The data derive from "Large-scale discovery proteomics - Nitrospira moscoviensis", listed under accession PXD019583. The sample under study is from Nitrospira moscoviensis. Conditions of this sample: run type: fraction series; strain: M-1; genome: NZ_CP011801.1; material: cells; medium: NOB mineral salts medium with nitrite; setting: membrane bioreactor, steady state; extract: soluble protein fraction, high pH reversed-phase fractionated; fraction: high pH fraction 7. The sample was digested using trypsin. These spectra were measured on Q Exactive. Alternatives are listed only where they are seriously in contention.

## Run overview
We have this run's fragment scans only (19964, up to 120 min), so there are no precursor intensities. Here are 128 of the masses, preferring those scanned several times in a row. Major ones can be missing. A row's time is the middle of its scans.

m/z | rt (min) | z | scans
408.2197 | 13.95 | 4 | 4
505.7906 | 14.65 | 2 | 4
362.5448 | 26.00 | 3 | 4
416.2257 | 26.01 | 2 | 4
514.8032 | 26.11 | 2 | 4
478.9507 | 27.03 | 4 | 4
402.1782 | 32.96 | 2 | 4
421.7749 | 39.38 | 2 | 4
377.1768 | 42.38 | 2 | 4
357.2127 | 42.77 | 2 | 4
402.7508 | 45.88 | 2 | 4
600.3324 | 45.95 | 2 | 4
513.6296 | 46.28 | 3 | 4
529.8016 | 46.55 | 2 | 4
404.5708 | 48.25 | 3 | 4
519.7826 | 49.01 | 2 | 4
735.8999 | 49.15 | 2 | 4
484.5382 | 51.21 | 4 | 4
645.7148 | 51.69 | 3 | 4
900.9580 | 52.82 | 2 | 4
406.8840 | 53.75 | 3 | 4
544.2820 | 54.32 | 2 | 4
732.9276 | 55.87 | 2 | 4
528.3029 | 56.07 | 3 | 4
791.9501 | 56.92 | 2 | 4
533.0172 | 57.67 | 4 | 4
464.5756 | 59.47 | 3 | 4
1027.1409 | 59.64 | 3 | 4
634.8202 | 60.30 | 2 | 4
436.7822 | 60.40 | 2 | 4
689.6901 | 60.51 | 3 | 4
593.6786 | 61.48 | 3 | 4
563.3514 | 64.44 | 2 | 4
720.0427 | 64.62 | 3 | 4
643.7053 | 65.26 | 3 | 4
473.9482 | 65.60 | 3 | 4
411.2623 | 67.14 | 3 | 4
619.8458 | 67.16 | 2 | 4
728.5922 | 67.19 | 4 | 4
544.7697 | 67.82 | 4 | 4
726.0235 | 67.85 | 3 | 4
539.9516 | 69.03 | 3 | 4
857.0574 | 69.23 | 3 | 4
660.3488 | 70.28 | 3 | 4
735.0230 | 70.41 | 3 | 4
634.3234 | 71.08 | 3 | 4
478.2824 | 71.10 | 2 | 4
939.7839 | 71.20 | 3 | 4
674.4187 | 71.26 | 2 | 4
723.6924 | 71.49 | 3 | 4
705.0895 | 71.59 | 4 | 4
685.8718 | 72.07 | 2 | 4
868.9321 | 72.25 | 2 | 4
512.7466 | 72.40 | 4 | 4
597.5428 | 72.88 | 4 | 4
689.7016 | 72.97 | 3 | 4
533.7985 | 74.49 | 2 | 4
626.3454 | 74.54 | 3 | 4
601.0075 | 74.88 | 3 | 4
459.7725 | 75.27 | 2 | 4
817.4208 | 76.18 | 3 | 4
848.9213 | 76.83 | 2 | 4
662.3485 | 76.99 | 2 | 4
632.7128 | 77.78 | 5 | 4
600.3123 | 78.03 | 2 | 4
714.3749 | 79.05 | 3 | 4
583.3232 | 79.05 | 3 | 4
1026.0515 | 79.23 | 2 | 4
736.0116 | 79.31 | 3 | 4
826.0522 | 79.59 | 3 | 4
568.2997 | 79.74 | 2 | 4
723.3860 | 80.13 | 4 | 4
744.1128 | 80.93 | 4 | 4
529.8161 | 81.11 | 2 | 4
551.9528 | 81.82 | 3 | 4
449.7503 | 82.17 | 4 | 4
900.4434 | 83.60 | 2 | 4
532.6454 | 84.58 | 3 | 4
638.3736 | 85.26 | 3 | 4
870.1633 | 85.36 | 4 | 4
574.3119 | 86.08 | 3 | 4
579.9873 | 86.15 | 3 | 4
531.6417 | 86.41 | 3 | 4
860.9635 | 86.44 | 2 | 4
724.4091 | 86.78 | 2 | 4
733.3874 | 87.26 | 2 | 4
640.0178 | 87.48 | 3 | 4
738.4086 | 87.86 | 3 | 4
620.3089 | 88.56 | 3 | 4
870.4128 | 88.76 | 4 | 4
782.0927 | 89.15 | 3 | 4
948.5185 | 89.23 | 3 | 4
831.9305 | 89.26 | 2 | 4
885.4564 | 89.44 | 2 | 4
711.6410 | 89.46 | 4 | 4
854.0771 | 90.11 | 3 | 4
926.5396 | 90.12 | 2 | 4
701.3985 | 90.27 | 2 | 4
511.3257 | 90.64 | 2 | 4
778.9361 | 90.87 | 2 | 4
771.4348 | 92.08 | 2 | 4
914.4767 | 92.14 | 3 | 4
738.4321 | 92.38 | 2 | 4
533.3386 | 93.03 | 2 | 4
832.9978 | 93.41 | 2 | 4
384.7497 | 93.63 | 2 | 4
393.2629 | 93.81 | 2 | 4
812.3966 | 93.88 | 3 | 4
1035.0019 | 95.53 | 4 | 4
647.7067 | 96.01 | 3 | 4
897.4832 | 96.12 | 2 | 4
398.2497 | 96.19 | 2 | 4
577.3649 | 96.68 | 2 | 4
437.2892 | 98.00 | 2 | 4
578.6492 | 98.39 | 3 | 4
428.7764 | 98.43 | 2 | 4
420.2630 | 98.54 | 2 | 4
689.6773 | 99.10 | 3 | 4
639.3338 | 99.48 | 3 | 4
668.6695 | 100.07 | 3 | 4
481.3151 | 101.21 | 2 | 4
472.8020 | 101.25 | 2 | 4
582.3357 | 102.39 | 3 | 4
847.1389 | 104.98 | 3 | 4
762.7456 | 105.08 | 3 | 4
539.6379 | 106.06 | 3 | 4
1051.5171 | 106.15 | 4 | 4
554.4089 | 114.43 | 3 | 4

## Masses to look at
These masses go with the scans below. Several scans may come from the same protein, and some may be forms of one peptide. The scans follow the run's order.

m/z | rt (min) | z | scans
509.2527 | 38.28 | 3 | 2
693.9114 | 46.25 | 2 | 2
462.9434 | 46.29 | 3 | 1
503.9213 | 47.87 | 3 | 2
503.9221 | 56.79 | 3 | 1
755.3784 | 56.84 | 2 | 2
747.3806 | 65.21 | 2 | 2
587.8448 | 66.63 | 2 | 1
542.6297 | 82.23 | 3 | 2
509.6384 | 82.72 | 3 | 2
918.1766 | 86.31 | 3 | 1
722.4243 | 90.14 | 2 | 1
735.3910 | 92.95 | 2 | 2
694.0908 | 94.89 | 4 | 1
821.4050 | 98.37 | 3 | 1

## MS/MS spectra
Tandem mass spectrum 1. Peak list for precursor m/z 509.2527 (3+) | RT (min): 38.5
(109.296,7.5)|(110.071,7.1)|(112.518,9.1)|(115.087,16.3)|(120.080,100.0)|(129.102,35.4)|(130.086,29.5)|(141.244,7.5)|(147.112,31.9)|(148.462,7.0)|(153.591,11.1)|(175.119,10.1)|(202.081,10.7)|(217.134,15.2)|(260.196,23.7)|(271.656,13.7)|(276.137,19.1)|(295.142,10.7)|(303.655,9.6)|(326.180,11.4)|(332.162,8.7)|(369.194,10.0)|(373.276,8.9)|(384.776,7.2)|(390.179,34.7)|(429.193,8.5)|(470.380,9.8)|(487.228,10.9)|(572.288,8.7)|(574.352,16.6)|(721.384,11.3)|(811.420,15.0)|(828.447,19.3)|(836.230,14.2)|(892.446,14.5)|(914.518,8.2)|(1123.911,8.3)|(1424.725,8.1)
Fragment annotation: [(147.112, "y_1"), (260.196, "y_2"), (373.276, "y_3"), (574.352, "y_5"), (721.384, "y_6"), (892.446, "y_8"), (276.137, "b_2"), (390.179, "b_3"), (487.228, "b_4"), (129.102, "y_1-H2O"), (130.086, "y_1-NH3"), (828.447, "y_8-CH4SO"), (326.180, "b_3-CH4SO"), (202.081, "internal SN"), (120.080, "Imm-F")]
Proposed peptide: M(ox)KNPFGNM(ox)SNILK - 99%

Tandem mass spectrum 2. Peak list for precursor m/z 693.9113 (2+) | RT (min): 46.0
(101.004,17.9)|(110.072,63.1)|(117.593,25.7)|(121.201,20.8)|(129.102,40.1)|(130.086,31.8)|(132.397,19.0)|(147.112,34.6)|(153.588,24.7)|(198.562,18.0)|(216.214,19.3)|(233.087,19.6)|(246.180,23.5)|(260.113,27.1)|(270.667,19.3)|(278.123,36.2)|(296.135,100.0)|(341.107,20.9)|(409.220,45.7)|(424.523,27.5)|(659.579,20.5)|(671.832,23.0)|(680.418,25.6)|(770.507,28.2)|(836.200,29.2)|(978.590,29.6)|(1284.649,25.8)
Fragment annotation: [(147.112, "y_1"), (246.180, "y_2"), (770.507, "y_7"), (978.590, "y_9"), (296.135, "b_3"), (409.220, "b_4"), (129.102, "y_1-H2O"), (130.086, "y_1-NH3"), (278.123, "b_3-H2O"), (110.072, "Imm-H")]
Proposed peptide: ASHLAHVILQAVK - 90%

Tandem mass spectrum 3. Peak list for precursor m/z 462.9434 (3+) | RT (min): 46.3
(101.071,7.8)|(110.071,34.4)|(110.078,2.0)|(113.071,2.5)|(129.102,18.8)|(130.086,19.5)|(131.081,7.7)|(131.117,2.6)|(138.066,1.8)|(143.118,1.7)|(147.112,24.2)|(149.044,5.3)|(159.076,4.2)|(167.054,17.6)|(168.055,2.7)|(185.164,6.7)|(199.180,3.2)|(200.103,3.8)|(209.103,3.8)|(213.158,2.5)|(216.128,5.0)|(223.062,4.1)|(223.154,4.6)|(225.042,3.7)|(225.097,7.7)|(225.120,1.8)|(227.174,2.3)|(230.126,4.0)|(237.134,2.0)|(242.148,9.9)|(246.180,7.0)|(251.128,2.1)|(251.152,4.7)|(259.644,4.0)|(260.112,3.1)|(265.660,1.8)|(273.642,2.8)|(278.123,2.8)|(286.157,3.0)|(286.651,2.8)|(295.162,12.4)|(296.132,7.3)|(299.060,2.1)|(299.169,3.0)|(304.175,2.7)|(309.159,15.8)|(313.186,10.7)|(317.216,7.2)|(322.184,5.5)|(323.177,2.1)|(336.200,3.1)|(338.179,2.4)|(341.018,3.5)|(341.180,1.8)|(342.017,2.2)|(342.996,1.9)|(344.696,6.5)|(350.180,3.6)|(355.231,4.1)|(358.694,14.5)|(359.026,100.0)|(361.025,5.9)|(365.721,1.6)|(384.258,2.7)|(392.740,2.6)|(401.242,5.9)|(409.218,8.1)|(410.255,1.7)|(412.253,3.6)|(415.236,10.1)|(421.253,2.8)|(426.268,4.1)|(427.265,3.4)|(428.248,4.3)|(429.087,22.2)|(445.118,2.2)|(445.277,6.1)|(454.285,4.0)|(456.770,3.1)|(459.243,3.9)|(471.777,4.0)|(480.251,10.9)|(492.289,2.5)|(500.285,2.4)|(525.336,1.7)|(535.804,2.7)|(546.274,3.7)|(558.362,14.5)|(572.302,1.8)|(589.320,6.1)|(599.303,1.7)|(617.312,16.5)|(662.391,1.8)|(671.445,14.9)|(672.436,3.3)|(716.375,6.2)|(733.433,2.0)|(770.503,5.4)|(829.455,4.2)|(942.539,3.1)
Same neutral mass as scan 2, in a different charge state and at about the same time. Recurring here: that scan's b_3, b_4, y_1, y_2 and y_7.
Fragment annotation: [(147.112, "y_1"), (246.180, "y_2"), (317.216, "y_3"), (445.277, "y_4"), (558.362, "y_5"), (671.445, "y_6"), (770.503, "y_7"), (454.285, "y_8++"), (410.255, "y_11+++"), (159.076, "b_2"), (296.132, "b_3"), (409.218, "b_4"), (480.251, "b_5"), (617.312, "b_6"), (309.159, "b_6++"), (716.375, "b_7"), (358.694, "b_7++"), (829.455, "b_8"), (415.236, "b_8++"), (942.539, "b_9"), (471.777, "b_9++"), (535.804, "b_10++"), (129.102, "y_1-H2O"), (130.086, "y_1-NH3"), (427.265, "y_4-H2O"), (428.248, "y_4-NH3"), (278.123, "b_3-H2O"), (599.303, "b_6-H2O"), (131.081, "a_2"), (589.320, "a_6"), (299.169, "internal QAV"), (313.186, "internal LQA"), (322.184, "internal HLA"), (338.179, "internal SHL"), (355.231, "internal ILQ"), (412.253, "internal LQAV"), (421.253, "internal LAHV"), (426.268, "internal ILQA"), (459.243, "internal HLAH"), (101.071, "Imm-Q"), (110.071, "Imm-H")]
Proposed peptide: ASHLAHVILQAVK - 99%

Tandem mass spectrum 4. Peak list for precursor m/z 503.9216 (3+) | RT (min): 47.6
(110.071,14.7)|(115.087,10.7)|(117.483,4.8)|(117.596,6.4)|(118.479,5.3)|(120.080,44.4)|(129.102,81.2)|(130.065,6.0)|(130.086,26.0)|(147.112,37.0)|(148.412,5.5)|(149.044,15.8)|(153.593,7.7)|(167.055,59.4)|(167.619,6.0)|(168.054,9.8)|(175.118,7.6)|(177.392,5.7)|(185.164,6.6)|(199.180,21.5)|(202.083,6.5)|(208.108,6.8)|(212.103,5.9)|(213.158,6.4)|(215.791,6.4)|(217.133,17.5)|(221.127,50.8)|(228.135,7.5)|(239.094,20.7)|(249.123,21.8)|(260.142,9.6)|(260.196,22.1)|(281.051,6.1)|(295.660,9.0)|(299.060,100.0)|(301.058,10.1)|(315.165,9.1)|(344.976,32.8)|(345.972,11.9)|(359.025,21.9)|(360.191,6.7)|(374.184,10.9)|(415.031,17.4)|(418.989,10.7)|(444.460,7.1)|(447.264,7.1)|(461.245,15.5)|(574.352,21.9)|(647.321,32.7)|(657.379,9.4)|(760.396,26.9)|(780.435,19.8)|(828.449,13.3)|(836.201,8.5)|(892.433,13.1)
Against scan 1, this peptide measures about 15.99 Da lighter. The peaks in common include that scan's y_1, y_2 and y_5. Shifted by that mass: scan 1's b_2 to 260.142, b_3 to 374.184.
Fragment annotation: [(147.112, "y_1"), (260.196, "y_2"), (574.352, "y_5"), (260.142, "b_2"), (374.184, "b_3"), (129.102, "y_1-H2O"), (130.086, "y_1-NH3"), (828.449, "y_8-CH4SO"), (120.080, "Imm-F")]
Proposed peptide: MKNPFGNM(ox)SNILK - 90%

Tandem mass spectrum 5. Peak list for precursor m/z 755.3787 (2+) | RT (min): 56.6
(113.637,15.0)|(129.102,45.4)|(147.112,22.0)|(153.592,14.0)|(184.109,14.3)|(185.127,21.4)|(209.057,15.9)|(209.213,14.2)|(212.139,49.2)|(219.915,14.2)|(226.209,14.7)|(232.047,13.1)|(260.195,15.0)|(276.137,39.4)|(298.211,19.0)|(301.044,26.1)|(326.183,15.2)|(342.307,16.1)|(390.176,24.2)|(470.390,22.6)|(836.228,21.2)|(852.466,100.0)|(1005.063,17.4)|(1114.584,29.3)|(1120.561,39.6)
Compared with scan 1, this peptide measures about 15.99 Da lighter. Recurring here: that scan's b_2, b_3, y_1 and y_2.
Fragment annotation: [(147.112, "y_1"), (260.195, "y_2"), (1120.561, "y_10"), (276.137, "b_2"), (390.176, "b_3"), (129.102, "y_1-H2O"), (212.139, "b_2-CH4SO")]
Proposed peptide: M(ox)KNPFGNMSNILK - 90%

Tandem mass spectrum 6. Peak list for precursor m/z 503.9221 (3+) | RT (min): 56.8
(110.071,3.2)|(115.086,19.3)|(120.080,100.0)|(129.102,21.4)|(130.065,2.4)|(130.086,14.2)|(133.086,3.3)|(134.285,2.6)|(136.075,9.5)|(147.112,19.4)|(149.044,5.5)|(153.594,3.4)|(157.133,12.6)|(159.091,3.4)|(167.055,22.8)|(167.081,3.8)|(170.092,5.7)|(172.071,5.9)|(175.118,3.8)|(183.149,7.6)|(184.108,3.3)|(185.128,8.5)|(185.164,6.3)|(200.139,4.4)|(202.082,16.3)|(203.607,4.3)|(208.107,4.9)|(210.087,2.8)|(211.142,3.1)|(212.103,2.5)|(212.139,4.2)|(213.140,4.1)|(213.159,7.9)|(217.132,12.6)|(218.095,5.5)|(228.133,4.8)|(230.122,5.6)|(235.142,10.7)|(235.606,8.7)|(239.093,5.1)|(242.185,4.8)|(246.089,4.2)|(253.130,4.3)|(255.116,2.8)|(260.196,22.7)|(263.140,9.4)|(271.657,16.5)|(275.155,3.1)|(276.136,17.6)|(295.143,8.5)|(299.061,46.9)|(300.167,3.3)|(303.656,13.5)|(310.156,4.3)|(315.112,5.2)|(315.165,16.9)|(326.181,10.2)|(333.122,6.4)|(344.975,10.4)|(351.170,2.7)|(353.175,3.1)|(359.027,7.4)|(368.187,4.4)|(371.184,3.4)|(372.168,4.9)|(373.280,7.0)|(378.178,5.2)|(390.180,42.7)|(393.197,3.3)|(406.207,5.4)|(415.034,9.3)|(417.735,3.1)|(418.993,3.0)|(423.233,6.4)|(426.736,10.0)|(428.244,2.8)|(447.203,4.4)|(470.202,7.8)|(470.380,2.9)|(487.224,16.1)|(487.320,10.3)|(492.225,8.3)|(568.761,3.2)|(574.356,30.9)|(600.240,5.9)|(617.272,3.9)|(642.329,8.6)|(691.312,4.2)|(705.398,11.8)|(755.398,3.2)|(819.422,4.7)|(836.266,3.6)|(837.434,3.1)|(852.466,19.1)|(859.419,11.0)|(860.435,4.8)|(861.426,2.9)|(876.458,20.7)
The same precursor as scan 4, but 9 min later. A modification may sit on another residue here, which would move the fragments between the two sites. The peaks in common include that scan's y_1, y_2 and y_5.
Fragment annotation: [(147.112, "y_1"), (260.196, "y_2"), (373.280, "y_3"), (487.320, "y_4"), (574.356, "y_5"), (705.398, "y_6"), (876.458, "y_8"), (276.136, "b_2"), (390.180, "b_3"), (487.224, "b_4"), (691.312, "b_6"), (129.102, "y_1-H2O"), (130.086, "y_1-NH3"), (242.185, "y_2-H2O"), (859.419, "y_8-NH3"), (212.139, "b_2-CH4SO"), (326.181, "b_3-CH4SO"), (372.168, "b_3-H2O"), (423.233, "b_4-CH4SO"), (470.202, "b_4-NH3"), (235.606, "b_4-NH3++"), (617.272, "b_5-NH3"), (315.112, "internal NMS-H2O"), (315.165, "internal SNI"), (333.122, "internal NMS"), (120.080, "Imm-F")]
Proposed peptide: M(ox)KNPFGNMSNILK - 99%

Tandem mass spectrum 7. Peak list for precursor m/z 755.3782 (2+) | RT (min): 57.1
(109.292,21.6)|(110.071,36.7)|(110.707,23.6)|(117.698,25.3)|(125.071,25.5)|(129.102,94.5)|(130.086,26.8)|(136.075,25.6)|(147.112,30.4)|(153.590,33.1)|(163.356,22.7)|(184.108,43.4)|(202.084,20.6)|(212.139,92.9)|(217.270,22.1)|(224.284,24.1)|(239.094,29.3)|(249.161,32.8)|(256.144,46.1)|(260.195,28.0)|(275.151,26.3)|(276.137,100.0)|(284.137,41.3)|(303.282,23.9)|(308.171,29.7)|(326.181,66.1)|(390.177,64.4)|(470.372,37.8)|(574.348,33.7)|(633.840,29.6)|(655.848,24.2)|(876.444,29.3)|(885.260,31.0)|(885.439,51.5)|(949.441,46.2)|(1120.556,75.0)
The same precursor as scan 5 and at about the same time. The peaks in common include scan 5's b_2, b_3, y_1, y_2 and y_10.
Fragment annotation: [(147.112, "y_1"), (260.195, "y_2"), (574.348, "y_5"), (876.444, "y_8"), (1120.556, "y_10"), (276.137, "b_2"), (390.177, "b_3"), (129.102, "y_1-H2O"), (130.086, "y_1-NH3"), (212.139, "b_2-CH4SO"), (326.181, "b_3-CH4SO")]
Proposed peptide: M(ox)KNPFGNMSNILK - 99%

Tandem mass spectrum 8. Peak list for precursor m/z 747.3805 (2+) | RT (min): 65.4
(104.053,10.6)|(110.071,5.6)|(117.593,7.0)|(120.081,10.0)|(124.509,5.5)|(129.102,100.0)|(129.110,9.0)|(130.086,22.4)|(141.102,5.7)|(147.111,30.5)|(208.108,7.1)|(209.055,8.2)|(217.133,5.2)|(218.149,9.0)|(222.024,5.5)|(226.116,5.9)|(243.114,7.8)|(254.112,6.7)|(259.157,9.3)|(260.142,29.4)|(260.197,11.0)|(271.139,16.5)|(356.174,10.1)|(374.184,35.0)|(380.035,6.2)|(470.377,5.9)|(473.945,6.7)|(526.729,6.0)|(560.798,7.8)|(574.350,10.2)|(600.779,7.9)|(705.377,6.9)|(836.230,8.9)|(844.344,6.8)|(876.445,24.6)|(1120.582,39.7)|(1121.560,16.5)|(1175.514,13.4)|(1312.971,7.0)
Compared with scan 7, this peptide measures about 16.00 Da lighter. Shared peaks include scan 7's y_1, y_2, y_5, y_8 and y_10. Shifted by that mass: scan 7's b_2 to 260.142, b_3 to 374.184.
Fragment annotation: [(147.111, "y_1"), (260.197, "y_2"), (574.350, "y_5"), (876.445, "y_8"), (1120.582, "y_10"), (560.798, "y_10++"), (260.142, "b_2"), (374.184, "b_3"), (129.102, "y_1-H2O"), (130.086, "y_1-NH3"), (243.114, "b_2-NH3"), (356.174, "b_3-H2O"), (104.053, "Imm-M"), (120.081, "Imm-F")]
Proposed peptide: MKNPFGNMSNILK - 99%

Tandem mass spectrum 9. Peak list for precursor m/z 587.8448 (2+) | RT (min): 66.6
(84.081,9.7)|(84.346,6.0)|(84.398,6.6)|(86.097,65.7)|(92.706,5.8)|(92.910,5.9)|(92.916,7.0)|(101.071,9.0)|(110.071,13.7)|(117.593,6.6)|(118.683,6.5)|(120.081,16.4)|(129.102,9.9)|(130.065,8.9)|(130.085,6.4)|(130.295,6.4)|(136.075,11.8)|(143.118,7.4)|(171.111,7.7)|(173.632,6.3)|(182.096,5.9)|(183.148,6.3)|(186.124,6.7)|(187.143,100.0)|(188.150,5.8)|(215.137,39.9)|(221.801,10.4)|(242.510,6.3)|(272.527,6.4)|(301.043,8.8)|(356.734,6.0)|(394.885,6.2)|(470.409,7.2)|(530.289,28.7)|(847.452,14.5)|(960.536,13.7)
Fragment annotation: [(530.289, "y_6"), (847.452, "y_9"), (960.536, "y_10"), (215.137, "b_2"), (129.102, "y_1-H2O"), (130.085, "y_1-NH3"), (187.143, "a_2"), (143.118, "internal LG-CO"), (171.111, "internal LG"), (84.081, "Imm-K-NH3"), (86.097, "Imm-L/I"), (120.081, "Imm-F")]
Proposed peptide: TILGIFPAAGSK - 90%

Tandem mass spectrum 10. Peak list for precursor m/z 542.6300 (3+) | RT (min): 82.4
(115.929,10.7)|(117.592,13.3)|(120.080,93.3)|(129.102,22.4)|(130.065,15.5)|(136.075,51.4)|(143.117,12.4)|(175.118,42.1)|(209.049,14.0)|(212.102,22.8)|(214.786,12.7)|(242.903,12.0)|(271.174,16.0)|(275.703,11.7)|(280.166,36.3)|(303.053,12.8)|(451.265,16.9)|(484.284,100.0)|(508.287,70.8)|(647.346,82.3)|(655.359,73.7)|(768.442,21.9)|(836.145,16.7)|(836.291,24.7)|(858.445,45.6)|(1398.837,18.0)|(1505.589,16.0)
Fragment annotation: [(175.118, "y_1"), (451.265, "y_3"), (508.287, "y_4"), (655.359, "y_5"), (768.442, "y_6"), (484.284, "b_4"), (647.346, "b_5"), (858.445, "b_7"), (271.174, "y_2-NH3"), (212.102, "internal PN"), (120.080, "Imm-F"), (136.075, "Imm-Y")]
Proposed peptide: RIVDYPNLFGYLR - 99%

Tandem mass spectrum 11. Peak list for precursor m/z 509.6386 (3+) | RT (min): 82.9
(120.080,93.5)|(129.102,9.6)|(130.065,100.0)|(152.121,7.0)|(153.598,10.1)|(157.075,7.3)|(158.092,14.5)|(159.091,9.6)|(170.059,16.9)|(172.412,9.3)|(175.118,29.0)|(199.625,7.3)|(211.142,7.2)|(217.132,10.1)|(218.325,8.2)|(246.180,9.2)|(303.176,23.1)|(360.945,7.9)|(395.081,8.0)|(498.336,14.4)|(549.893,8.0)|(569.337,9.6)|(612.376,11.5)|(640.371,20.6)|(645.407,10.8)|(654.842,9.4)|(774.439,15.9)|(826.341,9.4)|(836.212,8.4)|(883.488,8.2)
Fragment annotation: [(175.118, "y_1"), (498.336, "y_4"), (645.407, "y_5"), (774.439, "y_6"), (569.337, "b_5"), (640.371, "b_6"), (158.092, "y_1-NH3"), (612.376, "a_6"), (211.142, "internal PL"), (120.080, "Imm-F")]
Proposed peptide: RIEVAALEFPLLR - 99%

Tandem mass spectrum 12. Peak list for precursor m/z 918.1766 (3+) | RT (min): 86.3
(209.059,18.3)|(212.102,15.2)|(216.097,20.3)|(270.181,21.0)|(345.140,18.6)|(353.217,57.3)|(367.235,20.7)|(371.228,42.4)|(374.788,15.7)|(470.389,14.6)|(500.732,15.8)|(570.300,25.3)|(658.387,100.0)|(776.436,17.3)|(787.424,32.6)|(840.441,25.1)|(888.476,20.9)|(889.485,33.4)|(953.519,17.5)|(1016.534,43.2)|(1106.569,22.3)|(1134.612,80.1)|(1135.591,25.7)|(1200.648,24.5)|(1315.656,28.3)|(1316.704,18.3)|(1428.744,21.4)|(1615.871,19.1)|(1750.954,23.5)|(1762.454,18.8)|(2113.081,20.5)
Fragment annotation: [(658.387, "y_6"), (787.424, "y_7"), (888.476, "y_8"), (1016.534, "y_9"), (1200.648, "y_11"), (1134.612, "y_21++"), (270.181, "b_3"), (371.228, "b_4"), (776.436, "b_15++"), (353.217, "b_4-H2O"), (212.102, "internal PN"), (889.485, "y_8 M+1")]
Proposed peptide: AVVTLPNVAHHAILDALQTEPSVSLR via the M+1 peak - 90%

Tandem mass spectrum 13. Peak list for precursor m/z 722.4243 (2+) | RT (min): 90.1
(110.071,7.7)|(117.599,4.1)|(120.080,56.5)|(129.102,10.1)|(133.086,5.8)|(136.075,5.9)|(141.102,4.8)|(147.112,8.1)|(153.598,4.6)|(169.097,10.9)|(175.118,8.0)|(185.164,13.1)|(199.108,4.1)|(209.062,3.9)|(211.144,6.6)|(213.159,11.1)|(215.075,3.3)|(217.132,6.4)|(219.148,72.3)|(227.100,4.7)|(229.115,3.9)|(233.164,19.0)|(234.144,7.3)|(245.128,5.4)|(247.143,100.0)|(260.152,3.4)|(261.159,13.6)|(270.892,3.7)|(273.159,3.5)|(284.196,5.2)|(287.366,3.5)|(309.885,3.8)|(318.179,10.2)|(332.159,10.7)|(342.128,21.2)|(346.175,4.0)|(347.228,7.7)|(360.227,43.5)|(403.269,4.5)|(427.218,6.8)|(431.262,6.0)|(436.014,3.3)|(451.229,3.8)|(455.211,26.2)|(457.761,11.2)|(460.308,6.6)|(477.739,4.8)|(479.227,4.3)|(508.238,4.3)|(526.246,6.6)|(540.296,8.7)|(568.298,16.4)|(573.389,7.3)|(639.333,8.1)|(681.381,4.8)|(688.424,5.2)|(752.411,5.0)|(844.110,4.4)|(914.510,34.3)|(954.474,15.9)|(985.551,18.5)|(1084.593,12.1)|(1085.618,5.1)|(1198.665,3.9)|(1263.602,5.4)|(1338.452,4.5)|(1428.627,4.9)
Fragment annotation: [(147.112, "y_1"), (234.144, "y_2"), (347.228, "y_3"), (460.308, "y_4"), (573.389, "y_5"), (688.424, "y_6"), (914.510, "y_8"), (457.761, "y_8++"), (985.551, "y_9"), (247.143, "b_2"), (360.227, "b_3"), (129.102, "y_1-H2O"), (219.148, "a_2"), (141.102, "internal AP-CO"), (169.097, "internal AP"), (185.164, "internal LV-CO"), (199.108, "internal PE-CO"), (213.159, "internal LV"), (227.100, "internal PE"), (229.115, "internal DL"), (233.164, "internal FL-CO"), (261.159, "internal FL"), (284.196, "internal LVA"), (342.128, "internal PED"), (431.262, "internal FLVA"), (455.211, "internal PEDL"), (568.298, "internal PEDLI"), (681.381, "internal PEDLIL"), (120.080, "Imm-F")]
Proposed peptide: VFLVAPEDLILSK - 99%

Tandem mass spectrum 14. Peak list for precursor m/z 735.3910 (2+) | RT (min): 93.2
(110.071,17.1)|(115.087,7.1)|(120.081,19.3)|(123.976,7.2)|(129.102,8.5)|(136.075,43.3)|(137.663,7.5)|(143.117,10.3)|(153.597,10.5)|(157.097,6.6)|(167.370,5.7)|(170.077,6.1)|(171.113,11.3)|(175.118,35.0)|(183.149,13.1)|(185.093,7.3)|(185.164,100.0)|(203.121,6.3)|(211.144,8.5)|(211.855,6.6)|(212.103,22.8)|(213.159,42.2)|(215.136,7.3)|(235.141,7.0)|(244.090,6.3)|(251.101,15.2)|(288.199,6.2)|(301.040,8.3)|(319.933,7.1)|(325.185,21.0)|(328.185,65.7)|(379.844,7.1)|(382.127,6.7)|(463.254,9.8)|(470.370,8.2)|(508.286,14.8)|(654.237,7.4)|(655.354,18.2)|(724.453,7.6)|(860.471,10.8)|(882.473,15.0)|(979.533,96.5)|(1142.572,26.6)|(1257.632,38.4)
Compared with scan 10, the neutral mass is about 156.10 Da lighter. Recurring here: scan 10's y_1, y_4 and y_5. Moved by the same mass: scan 10's b_4 to 328.185 (b_3 here).
Fragment annotation: [(175.118, "y_1"), (288.199, "y_2"), (508.286, "y_4"), (655.354, "y_5"), (882.473, "y_7"), (979.533, "y_8"), (1257.632, "y_10"), (213.159, "b_2"), (328.185, "b_3"), (185.164, "a_2"), (212.103, "internal PN"), (325.185, "internal PNL"), (120.081, "Imm-F"), (136.075, "Imm-Y")]
Proposed peptide: IVDYPNLFGYLR - 99%

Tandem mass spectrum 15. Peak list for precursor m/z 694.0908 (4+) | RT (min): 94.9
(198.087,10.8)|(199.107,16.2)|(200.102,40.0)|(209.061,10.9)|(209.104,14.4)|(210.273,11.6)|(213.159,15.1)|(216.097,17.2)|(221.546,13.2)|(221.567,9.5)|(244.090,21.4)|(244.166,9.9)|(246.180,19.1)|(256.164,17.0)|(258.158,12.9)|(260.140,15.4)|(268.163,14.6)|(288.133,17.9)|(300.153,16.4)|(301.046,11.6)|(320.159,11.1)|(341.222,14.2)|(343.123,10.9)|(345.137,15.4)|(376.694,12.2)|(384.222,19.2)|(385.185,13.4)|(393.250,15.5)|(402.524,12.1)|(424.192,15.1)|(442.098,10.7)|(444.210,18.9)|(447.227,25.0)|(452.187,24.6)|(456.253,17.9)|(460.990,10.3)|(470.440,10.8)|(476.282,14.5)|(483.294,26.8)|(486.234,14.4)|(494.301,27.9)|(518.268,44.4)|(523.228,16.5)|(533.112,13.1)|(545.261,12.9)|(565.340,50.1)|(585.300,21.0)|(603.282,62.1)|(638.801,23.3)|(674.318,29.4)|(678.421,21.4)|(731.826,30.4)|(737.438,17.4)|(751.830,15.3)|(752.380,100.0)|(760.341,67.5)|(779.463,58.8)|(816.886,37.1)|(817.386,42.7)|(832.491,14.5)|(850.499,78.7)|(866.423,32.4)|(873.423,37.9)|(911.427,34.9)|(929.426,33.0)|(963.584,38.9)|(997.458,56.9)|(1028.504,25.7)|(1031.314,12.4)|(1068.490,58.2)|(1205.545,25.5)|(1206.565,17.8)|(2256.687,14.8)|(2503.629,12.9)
Fragment annotation: [(447.227, "y_4"), (518.268, "y_5"), (752.380, "y_7"), (376.694, "y_7++"), (866.423, "y_8"), (997.458, "y_9"), (1068.490, "y_10"), (1205.545, "y_11"), (603.282, "y_11++"), (402.524, "y_11+++"), (638.801, "y_12++"), (674.318, "y_13++"), (731.826, "y_14++"), (760.341, "y_15++"), (816.886, "y_16++"), (873.423, "y_17++"), (199.107, "b_2"), (300.153, "b_3"), (486.234, "b_4"), (585.300, "b_5"), (929.426, "b_9"), (1028.504, "b_10"), (751.830, "y_15-NH3++"), (911.427, "b_9-H2O"), (198.087, "internal SQ-H2O"), (209.104, "internal AH"), (213.159, "internal VL"), (216.097, "internal SQ"), (244.090, "internal DGA"), (260.140, "internal TW-CO"), (288.133, "internal TW"), (345.137, "internal TDGA"), (385.185, "internal PTW"), (424.192, "internal HASQ"), (817.386, "y_16++ M+1")]
Proposed peptide: TPTWVTDGAVLIGDAAHAMNPHASQGR - 99%

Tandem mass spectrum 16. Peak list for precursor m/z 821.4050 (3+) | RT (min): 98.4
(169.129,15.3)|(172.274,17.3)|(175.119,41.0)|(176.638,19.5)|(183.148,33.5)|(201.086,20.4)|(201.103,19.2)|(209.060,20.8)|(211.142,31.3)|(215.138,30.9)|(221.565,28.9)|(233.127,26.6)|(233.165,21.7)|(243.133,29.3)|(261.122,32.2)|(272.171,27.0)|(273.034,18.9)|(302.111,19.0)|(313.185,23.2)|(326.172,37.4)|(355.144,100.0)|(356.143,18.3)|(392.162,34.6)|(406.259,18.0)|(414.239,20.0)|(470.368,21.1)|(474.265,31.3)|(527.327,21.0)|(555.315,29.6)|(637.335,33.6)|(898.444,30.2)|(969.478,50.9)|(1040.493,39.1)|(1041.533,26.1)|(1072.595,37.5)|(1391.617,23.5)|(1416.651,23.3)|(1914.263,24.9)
Fragment annotation: [(175.119, "y_1"), (272.171, "y_2"), (474.265, "y_4"), (637.335, "y_5"), (898.444, "y_7"), (969.478, "y_8"), (1416.651, "y_13"), (243.133, "b_2"), (555.315, "b_6"), (215.138, "a_2"), (313.185, "internal AAGI"), (392.162, "internal PYM")]
Proposed peptide: LEAAGIPYMVTGSMAANFYTTPR via the M+1 peak - 90%

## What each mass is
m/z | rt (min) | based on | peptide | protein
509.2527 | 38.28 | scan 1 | M(ox)KNPFGNM(ox)SNILK | ybaB
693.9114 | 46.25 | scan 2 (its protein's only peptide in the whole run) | ASHLAHVILQAVK | DUF507 domain-containing protein (A0A0K2GBB8) (rests on one peptide)
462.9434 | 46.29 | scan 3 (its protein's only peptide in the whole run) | ASHLAHVILQAVK | DUF507 domain-containing protein (A0A0K2GBB8) (rests on one peptide)
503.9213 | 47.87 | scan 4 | MKNPFGNM(ox)SNILK | ybaB
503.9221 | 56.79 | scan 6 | M(ox)KNPFGNMSNILK | ybaB
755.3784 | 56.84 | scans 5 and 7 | M(ox)KNPFGNMSNILK | ybaB
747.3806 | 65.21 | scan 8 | MKNPFGNMSNILK | ybaB
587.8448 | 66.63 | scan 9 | TILGIFPAAGSK | Putative 2-octaprenyl-3-methyl-6-methoxy-1, 4-benzoquinol hydroxylase (A0A0K2GCY0)
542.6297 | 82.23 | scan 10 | RIVDYPNLFGYLR | yqjG
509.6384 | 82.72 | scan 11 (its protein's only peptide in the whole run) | RIEVAALEFPLLR | Putative NAD(P)H dehydrogenase (Quinone) (A0A0K2GI69) (rests on one peptide)
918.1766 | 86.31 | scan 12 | AVVTLPNVAHHAILDALQTEPSVSLR via the M+1 peak | Putative 2-octaprenyl-3-methyl-6-methoxy-1, 4-benzoquinol hydroxylase (A0A0K2GCY0)
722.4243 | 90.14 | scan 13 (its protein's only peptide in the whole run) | VFLVAPEDLILSK | Nucleotidyltransferase family protein (A0A0K2GFJ0) (rests on one peptide)
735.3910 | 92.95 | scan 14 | IVDYPNLFGYLR | yqjG
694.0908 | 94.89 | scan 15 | TPTWVTDGAVLIGDAAHAMNPHASQGR | Putative 2-octaprenyl-3-methyl-6-methoxy-1, 4-benzoquinol hydroxylase (A0A0K2GCY0)
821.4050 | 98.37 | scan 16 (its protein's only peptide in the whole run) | LEAAGIPYMVTGSMAANFYTTPR via the M+1 peak | Nucleotidyltransferase family protein (A0A0K2GFJ0) (rests on one peptide)

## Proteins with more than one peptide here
- Scans 9, 12 and 15: 3 peptides of Putative 2-octaprenyl-3-methyl-6-methoxy-1, 4-benzoquinol hydroxylase (NITMOv2_2393, A0A0K2GCY0). These scans cover residues 101-126, 209-220 and 277-303 of its 423 residues.
- Scans 10 and 14: 2 peptides of S-transferase (yqjG, A0A0K2GH94). These scans cover residues 250-262 of its 314 residues.
- Scans 13 and 16: 2 peptides of Nucleotidyltransferase family protein (NITMOv2_3330, A0A0K2GFJ0). These scans cover residues 15-37 and 120-132 of its 181 residues.